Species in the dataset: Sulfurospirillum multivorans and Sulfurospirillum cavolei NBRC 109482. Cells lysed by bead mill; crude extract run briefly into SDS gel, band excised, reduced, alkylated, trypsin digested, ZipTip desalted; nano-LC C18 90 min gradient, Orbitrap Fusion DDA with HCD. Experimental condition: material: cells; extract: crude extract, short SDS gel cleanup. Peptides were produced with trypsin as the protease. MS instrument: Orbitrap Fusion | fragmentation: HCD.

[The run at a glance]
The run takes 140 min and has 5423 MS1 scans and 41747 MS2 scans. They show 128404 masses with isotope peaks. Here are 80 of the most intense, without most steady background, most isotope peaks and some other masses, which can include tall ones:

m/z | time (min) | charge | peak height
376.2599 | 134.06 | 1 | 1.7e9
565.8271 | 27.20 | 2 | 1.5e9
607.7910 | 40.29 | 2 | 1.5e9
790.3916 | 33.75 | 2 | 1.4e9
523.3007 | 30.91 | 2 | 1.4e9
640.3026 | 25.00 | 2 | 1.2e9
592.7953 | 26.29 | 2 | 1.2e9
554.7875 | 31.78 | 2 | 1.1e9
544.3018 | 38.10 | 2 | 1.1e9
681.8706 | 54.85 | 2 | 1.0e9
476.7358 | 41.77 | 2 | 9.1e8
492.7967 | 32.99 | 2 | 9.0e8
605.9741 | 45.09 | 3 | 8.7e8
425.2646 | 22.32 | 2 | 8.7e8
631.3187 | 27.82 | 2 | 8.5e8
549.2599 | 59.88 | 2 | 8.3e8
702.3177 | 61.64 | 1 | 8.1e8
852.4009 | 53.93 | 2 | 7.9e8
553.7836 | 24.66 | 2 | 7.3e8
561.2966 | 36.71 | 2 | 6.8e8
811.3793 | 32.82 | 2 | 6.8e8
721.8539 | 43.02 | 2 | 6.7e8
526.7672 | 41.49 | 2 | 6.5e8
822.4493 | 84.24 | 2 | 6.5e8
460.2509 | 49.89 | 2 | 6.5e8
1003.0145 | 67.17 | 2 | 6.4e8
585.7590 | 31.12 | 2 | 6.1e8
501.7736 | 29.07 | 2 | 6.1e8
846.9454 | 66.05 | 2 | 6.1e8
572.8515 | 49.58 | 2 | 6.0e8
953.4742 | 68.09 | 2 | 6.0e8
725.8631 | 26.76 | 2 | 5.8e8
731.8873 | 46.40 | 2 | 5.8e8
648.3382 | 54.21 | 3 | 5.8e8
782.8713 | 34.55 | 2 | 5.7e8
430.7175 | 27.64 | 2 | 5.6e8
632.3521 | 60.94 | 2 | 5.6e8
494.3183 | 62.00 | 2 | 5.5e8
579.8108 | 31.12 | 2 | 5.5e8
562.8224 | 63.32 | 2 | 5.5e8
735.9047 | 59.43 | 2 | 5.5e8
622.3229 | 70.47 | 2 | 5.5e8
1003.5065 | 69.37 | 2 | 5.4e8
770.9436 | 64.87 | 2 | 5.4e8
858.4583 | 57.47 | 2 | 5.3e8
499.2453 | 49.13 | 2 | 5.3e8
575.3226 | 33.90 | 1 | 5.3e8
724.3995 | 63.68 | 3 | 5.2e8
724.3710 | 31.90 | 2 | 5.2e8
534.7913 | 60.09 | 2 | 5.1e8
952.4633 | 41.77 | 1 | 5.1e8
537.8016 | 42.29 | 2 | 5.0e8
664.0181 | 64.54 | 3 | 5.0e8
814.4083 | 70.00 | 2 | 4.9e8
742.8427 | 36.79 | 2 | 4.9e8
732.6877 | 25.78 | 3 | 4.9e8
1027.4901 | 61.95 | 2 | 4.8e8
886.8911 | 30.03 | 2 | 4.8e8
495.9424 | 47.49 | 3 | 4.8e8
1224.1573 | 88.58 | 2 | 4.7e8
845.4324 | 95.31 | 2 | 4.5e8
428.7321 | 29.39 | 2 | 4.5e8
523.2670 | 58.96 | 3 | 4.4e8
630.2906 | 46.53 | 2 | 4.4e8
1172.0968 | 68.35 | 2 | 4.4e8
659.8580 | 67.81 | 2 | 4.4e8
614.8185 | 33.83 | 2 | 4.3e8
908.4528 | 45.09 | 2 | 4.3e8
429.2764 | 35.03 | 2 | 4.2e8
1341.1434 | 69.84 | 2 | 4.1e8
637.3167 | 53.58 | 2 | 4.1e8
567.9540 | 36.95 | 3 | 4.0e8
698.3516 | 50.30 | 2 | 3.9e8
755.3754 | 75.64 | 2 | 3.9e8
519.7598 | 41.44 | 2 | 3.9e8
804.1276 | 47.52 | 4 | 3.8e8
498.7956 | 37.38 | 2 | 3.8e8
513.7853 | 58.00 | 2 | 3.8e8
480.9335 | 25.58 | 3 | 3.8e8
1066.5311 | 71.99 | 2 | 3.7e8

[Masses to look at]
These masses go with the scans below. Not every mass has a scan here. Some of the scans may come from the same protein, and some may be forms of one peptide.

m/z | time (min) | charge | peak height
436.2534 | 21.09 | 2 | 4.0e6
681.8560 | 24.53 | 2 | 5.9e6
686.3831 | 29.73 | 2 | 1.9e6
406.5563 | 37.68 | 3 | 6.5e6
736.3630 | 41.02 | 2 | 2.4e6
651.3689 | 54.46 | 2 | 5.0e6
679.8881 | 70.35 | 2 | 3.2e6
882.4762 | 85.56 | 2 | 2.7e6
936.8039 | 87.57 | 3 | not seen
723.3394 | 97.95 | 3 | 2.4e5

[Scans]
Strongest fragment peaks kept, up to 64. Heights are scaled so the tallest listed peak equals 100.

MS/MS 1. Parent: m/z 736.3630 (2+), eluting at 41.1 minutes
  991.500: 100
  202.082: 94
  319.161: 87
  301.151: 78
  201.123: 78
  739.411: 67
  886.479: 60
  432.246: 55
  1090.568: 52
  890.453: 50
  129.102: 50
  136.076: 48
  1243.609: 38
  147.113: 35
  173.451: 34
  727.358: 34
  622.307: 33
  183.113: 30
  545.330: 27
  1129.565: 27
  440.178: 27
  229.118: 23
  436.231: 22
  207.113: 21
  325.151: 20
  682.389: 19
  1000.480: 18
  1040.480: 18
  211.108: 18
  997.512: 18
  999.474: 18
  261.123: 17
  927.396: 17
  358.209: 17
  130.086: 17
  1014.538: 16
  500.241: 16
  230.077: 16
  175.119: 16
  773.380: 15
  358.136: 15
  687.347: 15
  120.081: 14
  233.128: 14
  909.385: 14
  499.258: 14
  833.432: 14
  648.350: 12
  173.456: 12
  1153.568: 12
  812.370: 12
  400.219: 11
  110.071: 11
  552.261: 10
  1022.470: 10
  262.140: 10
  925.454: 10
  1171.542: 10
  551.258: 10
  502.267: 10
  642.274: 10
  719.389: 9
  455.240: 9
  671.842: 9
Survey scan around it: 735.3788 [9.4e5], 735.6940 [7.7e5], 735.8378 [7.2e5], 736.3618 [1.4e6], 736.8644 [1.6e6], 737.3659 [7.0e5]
Interpretation: EVNDQFGHIIGDK
Estimated confidence: 99%
Ions assigned: {"147.113": "y1", "262.140": "y2", "319.161": "y3", "432.246": "y4", "545.330": "y5", "682.389": "y6", "739.411": "y7", "886.479": "y8", "1014.538": "y9", "1129.565": "y10", "1243.609": "y11", "622.307": "y11++", "671.842": "y12++", "229.118": "b2", "927.396": "b8", "1040.480": "b9", "1153.568": "b10", "129.102": "y1-H2O", "130.086": "y1-NH3", "301.151": "y3-H2O", "997.512": "y9-NH3", "499.258": "y9-NH3++", "211.108": "b2-H2O", "325.151": "b3-H2O", "440.178": "b4-H2O", "909.385": "b8-H2O", "1022.470": "b9-H2O", "201.123": "a2", "727.358": "precursor-H2O++", "202.082": "int(ND-CO)", "230.077": "int(ND)", "358.136": "int(NDQ)", "455.240": "int(FGHI)", "110.071": "Imm-H", "120.081": "Imm-F"}

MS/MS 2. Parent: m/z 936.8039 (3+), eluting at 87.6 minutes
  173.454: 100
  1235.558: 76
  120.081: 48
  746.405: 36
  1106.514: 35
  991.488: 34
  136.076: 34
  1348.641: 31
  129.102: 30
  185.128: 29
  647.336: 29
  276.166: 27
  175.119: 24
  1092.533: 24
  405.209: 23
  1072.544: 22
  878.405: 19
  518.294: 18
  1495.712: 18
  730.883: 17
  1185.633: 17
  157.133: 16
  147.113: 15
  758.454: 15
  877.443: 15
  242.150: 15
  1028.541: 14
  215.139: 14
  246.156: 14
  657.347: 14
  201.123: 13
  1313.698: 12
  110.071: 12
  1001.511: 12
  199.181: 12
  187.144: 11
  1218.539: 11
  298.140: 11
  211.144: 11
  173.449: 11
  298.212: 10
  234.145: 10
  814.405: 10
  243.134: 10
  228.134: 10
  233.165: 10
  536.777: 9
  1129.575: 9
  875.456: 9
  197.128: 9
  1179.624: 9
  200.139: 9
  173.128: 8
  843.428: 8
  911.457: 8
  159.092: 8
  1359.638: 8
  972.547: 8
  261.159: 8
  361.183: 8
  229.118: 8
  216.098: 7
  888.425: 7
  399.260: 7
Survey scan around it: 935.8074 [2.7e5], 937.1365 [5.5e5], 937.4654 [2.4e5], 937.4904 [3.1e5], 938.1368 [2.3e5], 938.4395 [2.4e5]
Interpretation: IAITNKDNMALQFIEDNMVELETR
Estimated confidence: 99%
Ions assigned: {"175.119": "y1", "276.166": "y2", "405.209": "y3", "518.294": "y4", "647.336": "y5", "746.405": "y6", "877.443": "y7", "991.488": "y8", "1106.514": "y9", "1235.558": "y10", "1348.641": "y11", "1495.712": "y12", "185.128": "b2", "298.212": "b3", "399.260": "b4", "1001.511": "b9", "1072.544": "b10", "536.777": "b10++", "1185.633": "b11", "1313.698": "b12", "657.347": "b12++", "730.883": "b13++", "1218.539": "y10-NH3", "843.428": "b15-NH3++", "157.133": "a2", "187.144": "int(IT-CO)", "197.128": "int(IT-H2O)", "201.123": "int(VE-CO)", "215.139": "int(IT)", "216.098": "int(TN)", "229.118": "int(VE)", "233.165": "int(FI-CO)", "242.150": "int(LQ)", "243.134": "int(IE)", "261.159": "int(FI)", "120.081": "Imm-F"}

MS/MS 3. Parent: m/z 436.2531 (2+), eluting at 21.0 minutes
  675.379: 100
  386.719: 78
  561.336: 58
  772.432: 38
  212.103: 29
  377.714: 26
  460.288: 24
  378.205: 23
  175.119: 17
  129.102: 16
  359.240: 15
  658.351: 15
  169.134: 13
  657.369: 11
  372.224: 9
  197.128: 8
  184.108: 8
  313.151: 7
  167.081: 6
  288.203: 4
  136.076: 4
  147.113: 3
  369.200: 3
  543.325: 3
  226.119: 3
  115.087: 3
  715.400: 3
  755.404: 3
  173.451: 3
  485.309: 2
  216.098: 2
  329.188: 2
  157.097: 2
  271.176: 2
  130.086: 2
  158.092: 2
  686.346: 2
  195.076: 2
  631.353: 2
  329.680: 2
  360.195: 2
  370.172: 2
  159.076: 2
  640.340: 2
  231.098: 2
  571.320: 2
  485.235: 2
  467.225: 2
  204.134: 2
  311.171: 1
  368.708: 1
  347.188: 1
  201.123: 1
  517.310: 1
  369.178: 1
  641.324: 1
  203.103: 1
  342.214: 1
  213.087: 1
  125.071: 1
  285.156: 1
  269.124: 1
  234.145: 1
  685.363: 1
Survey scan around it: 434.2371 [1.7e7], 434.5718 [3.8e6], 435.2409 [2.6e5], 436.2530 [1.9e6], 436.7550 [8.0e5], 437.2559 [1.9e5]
Interpretation: VPNTTAIR
Estimated confidence: 99%
Ions assigned: {"175.119": "y1", "288.203": "y2", "359.240": "y3", "460.288": "y4", "561.336": "y5", "675.379": "y6", "772.432": "y7", "386.719": "y7++", "197.128": "b2", "311.171": "b3", "158.092": "y1-NH3", "271.176": "y2-NH3", "342.214": "y3-NH3", "543.325": "y5-H2O", "657.369": "y6-H2O", "658.351": "y6-NH3", "329.188": "y6-H2O++", "329.680": "y6-NH3++", "755.404": "y7-NH3", "377.714": "y7-H2O++", "378.205": "y7-NH3++", "169.134": "a2", "184.108": "int(PN-CO)", "203.103": "int(TT)", "212.103": "int(PN)", "216.098": "int(NT)", "313.151": "int(PNT)", "485.235": "int(PNTTA)"}

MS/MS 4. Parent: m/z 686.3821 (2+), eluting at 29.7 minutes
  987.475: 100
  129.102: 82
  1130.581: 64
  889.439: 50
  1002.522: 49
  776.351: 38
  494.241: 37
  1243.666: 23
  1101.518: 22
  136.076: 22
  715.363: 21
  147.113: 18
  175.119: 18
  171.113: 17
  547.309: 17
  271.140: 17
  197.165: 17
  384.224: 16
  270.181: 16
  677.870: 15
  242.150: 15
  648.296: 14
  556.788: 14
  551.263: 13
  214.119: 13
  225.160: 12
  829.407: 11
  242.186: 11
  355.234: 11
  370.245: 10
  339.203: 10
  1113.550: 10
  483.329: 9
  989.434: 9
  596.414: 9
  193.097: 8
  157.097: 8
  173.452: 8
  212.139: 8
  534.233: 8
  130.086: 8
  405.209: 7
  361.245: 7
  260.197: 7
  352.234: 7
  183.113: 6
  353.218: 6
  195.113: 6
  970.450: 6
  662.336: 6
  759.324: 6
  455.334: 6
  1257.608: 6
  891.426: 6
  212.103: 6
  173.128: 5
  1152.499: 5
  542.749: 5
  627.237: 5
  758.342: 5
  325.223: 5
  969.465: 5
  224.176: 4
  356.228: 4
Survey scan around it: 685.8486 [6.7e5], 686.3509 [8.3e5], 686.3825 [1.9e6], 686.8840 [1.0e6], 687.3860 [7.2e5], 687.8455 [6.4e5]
Interpretation: KIQLIQNETER
Estimated confidence: 99%
Ions assigned: {"175.119": "y1", "405.209": "y3", "648.296": "y5", "776.351": "y6", "889.439": "y7", "1002.522": "y8", "1130.581": "y9", "1243.666": "y10", "242.186": "b2", "370.245": "b3", "483.329": "b4", "596.414": "b5", "758.342": "y6-H2O", "759.324": "y6-NH3", "1113.550": "y9-NH3", "556.788": "y9-H2O++", "224.176": "b2-H2O", "225.160": "b2-NH3", "352.234": "b3-H2O", "353.218": "b3-NH3", "455.334": "a4", "677.870": "precursor-NH3++", "355.234": "int(IQL)"}

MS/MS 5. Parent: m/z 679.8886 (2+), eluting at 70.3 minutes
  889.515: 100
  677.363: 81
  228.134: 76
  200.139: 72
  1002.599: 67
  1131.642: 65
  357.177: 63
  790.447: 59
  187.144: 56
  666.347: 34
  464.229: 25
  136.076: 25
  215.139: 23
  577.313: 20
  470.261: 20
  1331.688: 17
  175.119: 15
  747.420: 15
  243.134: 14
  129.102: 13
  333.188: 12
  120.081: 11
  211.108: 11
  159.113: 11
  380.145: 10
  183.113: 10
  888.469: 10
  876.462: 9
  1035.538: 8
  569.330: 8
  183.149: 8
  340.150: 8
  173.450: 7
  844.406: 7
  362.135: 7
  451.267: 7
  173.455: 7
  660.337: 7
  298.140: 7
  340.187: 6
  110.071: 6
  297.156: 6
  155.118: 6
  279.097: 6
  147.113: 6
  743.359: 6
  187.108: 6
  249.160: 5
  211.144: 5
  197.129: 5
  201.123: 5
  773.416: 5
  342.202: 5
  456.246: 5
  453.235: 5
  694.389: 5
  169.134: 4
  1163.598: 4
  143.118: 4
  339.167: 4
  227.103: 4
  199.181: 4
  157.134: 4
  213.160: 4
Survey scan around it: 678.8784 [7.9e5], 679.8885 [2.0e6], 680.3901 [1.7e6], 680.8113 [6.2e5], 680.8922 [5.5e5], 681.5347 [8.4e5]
Interpretation: NLEIVLPEIYR
Estimated confidence: 99%
Ions assigned: {"175.119": "y1", "451.267": "y3", "677.363": "y5", "790.447": "y6", "889.515": "y7", "1002.599": "y8", "1131.642": "y9", "228.134": "b2", "357.177": "b3", "470.261": "b4", "569.330": "b5", "660.337": "y5-NH3", "773.416": "y6-NH3", "211.108": "b2-NH3", "339.167": "b3-H2O", "340.150": "b3-NH3", "453.235": "b4-NH3", "200.139": "a2", "183.149": "int(LP-CO)", "211.144": "int(LP)", "213.160": "int(IV)", "227.103": "int(PE)", "243.134": "int(LE)", "340.187": "int(LPE)", "342.202": "int(EIV)", "136.076": "Imm-Y"}
Another precursor seems to contribute: TIYDTLPAQFGHYLSVGR, charge 3, m/z 680.02; its peaks: b2 215.139, y6 694.389, y8 888.469, y9 1035.538, y10 1163.598, y12 1331.688

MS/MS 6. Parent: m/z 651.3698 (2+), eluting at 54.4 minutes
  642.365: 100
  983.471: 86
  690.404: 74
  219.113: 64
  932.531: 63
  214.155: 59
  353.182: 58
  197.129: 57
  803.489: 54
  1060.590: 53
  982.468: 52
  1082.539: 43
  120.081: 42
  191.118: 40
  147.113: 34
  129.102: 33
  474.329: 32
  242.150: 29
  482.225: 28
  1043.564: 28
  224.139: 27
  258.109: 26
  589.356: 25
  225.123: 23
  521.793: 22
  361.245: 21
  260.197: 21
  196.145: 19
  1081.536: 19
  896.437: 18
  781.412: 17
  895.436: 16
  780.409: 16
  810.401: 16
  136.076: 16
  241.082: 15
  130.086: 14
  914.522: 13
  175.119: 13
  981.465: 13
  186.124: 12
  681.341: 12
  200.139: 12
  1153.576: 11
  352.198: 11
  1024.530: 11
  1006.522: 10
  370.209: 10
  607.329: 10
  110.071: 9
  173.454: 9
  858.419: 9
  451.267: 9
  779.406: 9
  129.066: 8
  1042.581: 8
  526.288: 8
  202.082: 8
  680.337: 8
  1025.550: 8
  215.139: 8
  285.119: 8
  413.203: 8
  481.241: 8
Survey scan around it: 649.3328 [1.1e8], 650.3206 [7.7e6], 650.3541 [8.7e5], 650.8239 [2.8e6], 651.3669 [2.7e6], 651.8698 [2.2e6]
Interpretation: QLQELTDLTIK
Estimated confidence: 99%
Ions assigned: {"147.113": "y1", "260.197": "y2", "361.245": "y3", "474.329": "y4", "589.356": "y5", "690.404": "y6", "803.489": "y7", "932.531": "y8", "1060.590": "y9", "242.150": "b2", "370.209": "b3", "129.102": "y1-H2O", "130.086": "y1-NH3", "914.522": "y8-H2O", "1042.581": "y9-H2O", "1043.564": "y9-NH3", "521.793": "y9-H2O++", "224.139": "b2-H2O", "225.123": "b2-NH3", "352.198": "b3-H2O", "353.182": "b3-NH3", "481.241": "b4-H2O", "482.225": "b4-NH3", "810.401": "b7-H2O", "1024.530": "b9-H2O", "214.155": "a2", "642.365": "precursor-H2O++", "197.129": "int(LT-H2O)", "215.139": "int(LT)", "258.109": "int(QE)"}

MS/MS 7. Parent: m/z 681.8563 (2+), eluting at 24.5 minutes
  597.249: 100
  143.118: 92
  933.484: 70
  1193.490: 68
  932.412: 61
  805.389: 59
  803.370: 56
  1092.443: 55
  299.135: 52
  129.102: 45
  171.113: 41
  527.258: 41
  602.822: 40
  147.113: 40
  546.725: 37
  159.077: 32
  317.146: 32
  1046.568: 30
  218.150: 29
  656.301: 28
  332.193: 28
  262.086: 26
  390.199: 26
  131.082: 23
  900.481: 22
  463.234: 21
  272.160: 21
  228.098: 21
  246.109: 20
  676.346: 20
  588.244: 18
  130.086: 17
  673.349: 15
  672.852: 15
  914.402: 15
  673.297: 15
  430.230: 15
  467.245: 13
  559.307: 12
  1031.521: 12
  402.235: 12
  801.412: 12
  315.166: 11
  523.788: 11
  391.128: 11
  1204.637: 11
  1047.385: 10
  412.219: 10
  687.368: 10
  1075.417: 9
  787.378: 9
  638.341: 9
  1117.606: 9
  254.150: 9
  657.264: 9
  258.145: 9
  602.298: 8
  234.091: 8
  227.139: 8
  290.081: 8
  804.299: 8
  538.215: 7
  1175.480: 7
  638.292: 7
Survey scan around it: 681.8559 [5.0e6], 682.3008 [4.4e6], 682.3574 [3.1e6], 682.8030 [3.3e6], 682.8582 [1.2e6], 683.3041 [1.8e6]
Interpretation: SASALKENVMNAK
Estimated confidence: 99%
Ions assigned: {"147.113": "y1", "218.150": "y2", "332.193": "y3", "463.234": "y4", "676.346": "y6", "805.389": "y7", "933.484": "y8", "467.245": "y8++", "1046.568": "y9", "523.788": "y9++", "1117.606": "y10", "559.307": "y10++", "1204.637": "y11", "602.822": "y11++", "638.341": "y12++", "159.077": "b2", "246.109": "b3", "317.146": "b4", "430.230": "b5", "687.368": "b7", "801.412": "b8", "900.481": "b9", "1031.521": "b10", "129.102": "y1-H2O", "130.086": "y1-NH3", "315.166": "y3-NH3", "787.378": "y7-H2O", "228.098": "b3-H2O", "299.135": "b4-H2O", "412.219": "b5-H2O", "131.082": "a2", "402.235": "a5", "672.852": "precursor-H2O++", "673.349": "precursor-NH3++", "258.145": "int(KE)"}
Another precursor seems to contribute: GITC[+57.0215]EFEHNEK, charge 2, m/z 682.30; its peaks: b2 171.113, b3 272.160, y3 390.199, y4 527.258, y5 656.301, y6 803.370, y7 932.412, y8 1092.443, y9 1193.490

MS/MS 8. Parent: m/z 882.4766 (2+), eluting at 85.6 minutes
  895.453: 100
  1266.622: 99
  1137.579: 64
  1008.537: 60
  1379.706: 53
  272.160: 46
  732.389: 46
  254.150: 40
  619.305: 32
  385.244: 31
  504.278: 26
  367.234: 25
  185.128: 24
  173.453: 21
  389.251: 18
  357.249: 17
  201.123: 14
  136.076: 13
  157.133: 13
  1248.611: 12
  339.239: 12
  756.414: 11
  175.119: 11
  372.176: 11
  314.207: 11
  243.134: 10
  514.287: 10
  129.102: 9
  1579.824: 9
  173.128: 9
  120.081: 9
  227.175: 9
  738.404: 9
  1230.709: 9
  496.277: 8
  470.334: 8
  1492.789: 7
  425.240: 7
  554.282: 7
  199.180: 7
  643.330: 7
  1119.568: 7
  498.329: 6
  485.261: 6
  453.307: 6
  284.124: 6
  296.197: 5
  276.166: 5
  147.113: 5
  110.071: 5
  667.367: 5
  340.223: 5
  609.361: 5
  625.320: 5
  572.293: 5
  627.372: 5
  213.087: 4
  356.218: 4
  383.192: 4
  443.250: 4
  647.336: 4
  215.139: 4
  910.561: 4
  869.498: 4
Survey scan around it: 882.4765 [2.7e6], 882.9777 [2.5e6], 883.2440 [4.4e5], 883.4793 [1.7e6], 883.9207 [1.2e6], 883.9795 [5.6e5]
Interpretation: IASLLEELYIDDLTR
Estimated confidence: 99%
Ions assigned: {"175.119": "y1", "276.166": "y2", "389.251": "y3", "504.278": "y4", "619.305": "y5", "732.389": "y6", "895.453": "y7", "1008.537": "y8", "1137.579": "y9", "1266.622": "y10", "1379.706": "y11", "1492.789": "y12", "1579.824": "y13", "185.128": "b2", "272.160": "b3", "385.244": "b4", "498.329": "b5", "627.372": "b6", "756.414": "b7", "869.498": "b8", "1119.568": "y9-H2O", "1248.611": "y10-H2O", "254.150": "b3-H2O", "367.234": "b4-H2O", "609.361": "b6-H2O", "738.404": "b7-H2O", "157.133": "a2", "357.249": "a4", "470.334": "a5", "173.128": "int(SL-CO)", "199.180": "int(LL-CO)", "201.123": "int(SL)", "215.139": "int(LT)", "227.175": "int(LL)", "243.134": "int(LE)", "296.197": "int(SLL-H2O)", "314.207": "int(SLL)", "356.218": "int(LLE)", "372.176": "int(LEE)", "443.250": "int(SLLE)", "485.261": "int(LLEE)", "136.076": "Imm-Y"}

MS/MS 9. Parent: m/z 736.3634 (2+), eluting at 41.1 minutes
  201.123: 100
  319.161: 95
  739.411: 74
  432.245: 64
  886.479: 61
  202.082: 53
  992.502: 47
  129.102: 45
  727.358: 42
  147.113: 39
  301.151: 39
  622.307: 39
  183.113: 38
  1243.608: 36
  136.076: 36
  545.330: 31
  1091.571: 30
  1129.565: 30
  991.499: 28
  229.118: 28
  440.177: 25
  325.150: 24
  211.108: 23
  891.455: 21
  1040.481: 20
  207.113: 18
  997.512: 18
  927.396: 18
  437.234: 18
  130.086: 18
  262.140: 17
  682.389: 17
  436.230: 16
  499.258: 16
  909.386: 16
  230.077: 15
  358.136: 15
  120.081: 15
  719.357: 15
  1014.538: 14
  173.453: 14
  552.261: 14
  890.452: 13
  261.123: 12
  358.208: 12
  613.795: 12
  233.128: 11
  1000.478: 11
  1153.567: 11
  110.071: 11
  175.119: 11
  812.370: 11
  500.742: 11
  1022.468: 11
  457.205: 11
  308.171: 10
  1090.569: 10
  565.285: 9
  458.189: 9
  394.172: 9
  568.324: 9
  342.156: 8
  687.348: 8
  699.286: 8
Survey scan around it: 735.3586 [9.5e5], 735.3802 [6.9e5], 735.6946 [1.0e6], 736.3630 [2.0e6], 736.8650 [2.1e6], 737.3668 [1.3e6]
The same precursor as scan 1 and at about the same time. Shared peaks include that scan's y5, y6, y7, y8, y9, y10, y11 and y11++.
Interpretation: EVNDQFGHIIGDK
Estimated confidence: 99%
Ions assigned: {"147.113": "y1", "262.140": "y2", "319.161": "y3", "432.245": "y4", "545.330": "y5", "682.389": "y6", "739.411": "y7", "886.479": "y8", "1014.538": "y9", "1129.565": "y10", "565.285": "y10++", "1243.608": "y11", "622.307": "y11++", "229.118": "b2", "458.189": "b4", "927.396": "b8", "1040.481": "b9", "1153.567": "b10", "129.102": "y1-H2O", "130.086": "y1-NH3", "301.151": "y3-H2O", "997.512": "y9-NH3", "499.258": "y9-NH3++", "613.795": "y11-NH3++", "211.108": "b2-H2O", "325.150": "b3-H2O", "440.177": "b4-H2O", "909.386": "b8-H2O", "1022.468": "b9-H2O", "201.123": "a2", "727.358": "precursor-H2O++", "202.082": "int(ND-CO)", "230.077": "int(ND)", "308.171": "int(GHI)", "342.156": "int(FGH)", "358.136": "int(NDQ)", "457.205": "int(VNDQ)", "110.071": "Imm-H", "120.081": "Imm-F"}

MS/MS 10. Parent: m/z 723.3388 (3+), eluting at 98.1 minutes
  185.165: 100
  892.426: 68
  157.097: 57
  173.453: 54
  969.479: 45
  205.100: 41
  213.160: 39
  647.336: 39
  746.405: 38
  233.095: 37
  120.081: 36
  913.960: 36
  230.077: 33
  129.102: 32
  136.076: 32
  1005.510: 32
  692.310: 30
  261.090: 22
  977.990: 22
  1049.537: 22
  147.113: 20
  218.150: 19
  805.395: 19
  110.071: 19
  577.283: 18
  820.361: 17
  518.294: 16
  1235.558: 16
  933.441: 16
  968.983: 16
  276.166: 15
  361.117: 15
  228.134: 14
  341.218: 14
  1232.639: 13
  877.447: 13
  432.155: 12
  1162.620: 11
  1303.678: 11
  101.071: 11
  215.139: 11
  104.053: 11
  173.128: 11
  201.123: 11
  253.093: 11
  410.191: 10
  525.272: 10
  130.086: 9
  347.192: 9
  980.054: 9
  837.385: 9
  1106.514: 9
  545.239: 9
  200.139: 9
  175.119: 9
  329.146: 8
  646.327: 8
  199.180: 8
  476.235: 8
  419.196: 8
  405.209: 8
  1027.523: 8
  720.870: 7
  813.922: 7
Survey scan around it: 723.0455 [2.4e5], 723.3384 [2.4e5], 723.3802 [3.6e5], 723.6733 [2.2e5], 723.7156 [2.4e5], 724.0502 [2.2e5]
Compared with scan 2, the neutral mass is about 640.40 Da lighter. Recurring here: that scan's y2, y3, y4, y5, y6, y7, y9 and y10. Moved by the same mass: that scan's b9 to 361.117 (b3 here), b10 to 432.155 (b4 here), b11 to 545.239 (b5 here).
Interpretation: DNMALQFIEDNMVELETR
Estimated confidence: 99%
Ions assigned: {"175.119": "y1", "276.166": "y2", "405.209": "y3", "518.294": "y4", "647.336": "y5", "746.405": "y6", "877.447": "y7", "1106.514": "y9", "1235.558": "y10", "230.077": "b2", "361.117": "b3", "432.155": "b4", "545.239": "b5", "820.361": "b7", "933.441": "b8", "101.071": "Imm-Q", "104.053": "Imm-M", "120.081": "Imm-F"}
Another precursor seems to contribute: LVQAEVSHANILSIDTEEAK, charge 3, m/z 723.05; its peaks: y1 147.113, b2 213.160, y2 218.150, b3 341.218, y3 347.192, y4 476.235, y5 577.283, y6 692.310, y7 805.395, y8 892.426, y9 1005.510, b10 1049.537, b11 1162.620, y11 1232.639, y12 1303.678

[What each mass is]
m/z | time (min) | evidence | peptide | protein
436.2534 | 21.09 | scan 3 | VPNTTAIR | diguanylate cyclase (A0AA86ALU5)
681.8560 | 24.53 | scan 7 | SASALKENVMNAK | diguanylate cyclase (A0AA86ALU5)
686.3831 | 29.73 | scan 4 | KIQLIQNETER | diguanylate cyclase (A0AA86ALU5)
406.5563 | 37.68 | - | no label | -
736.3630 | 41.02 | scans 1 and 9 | EVNDQFGHIIGDK | diguanylate cyclase (A0AA86ALU5)
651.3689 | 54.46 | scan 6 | QLQELTDLTIK | diguanylate cyclase (A0AA86ALU5)
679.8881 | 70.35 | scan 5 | NLEIVLPEIYR | diguanylate cyclase (A0AA86ALU5)
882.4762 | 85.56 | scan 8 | IASLLEELYIDDLTR | diguanylate cyclase (A0AA86ALU5)
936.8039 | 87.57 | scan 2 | IAITNKDNMALQFIEDNMVELETR | diguanylate cyclase (A0AA86ALU5)
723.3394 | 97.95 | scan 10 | DNMALQFIEDNMVELETR | diguanylate cyclase (A0AA86ALU5)

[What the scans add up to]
- Scans 1, 2, 3, 4, 5, 6, 7, 8, 9 and 10: 9 peptides of diguanylate cyclase (SMUL_1950, A0AA86ALU5). These scans cover residues 4-14, 18-28, 57-119, 152-164 and 176-183 of its 260 residues.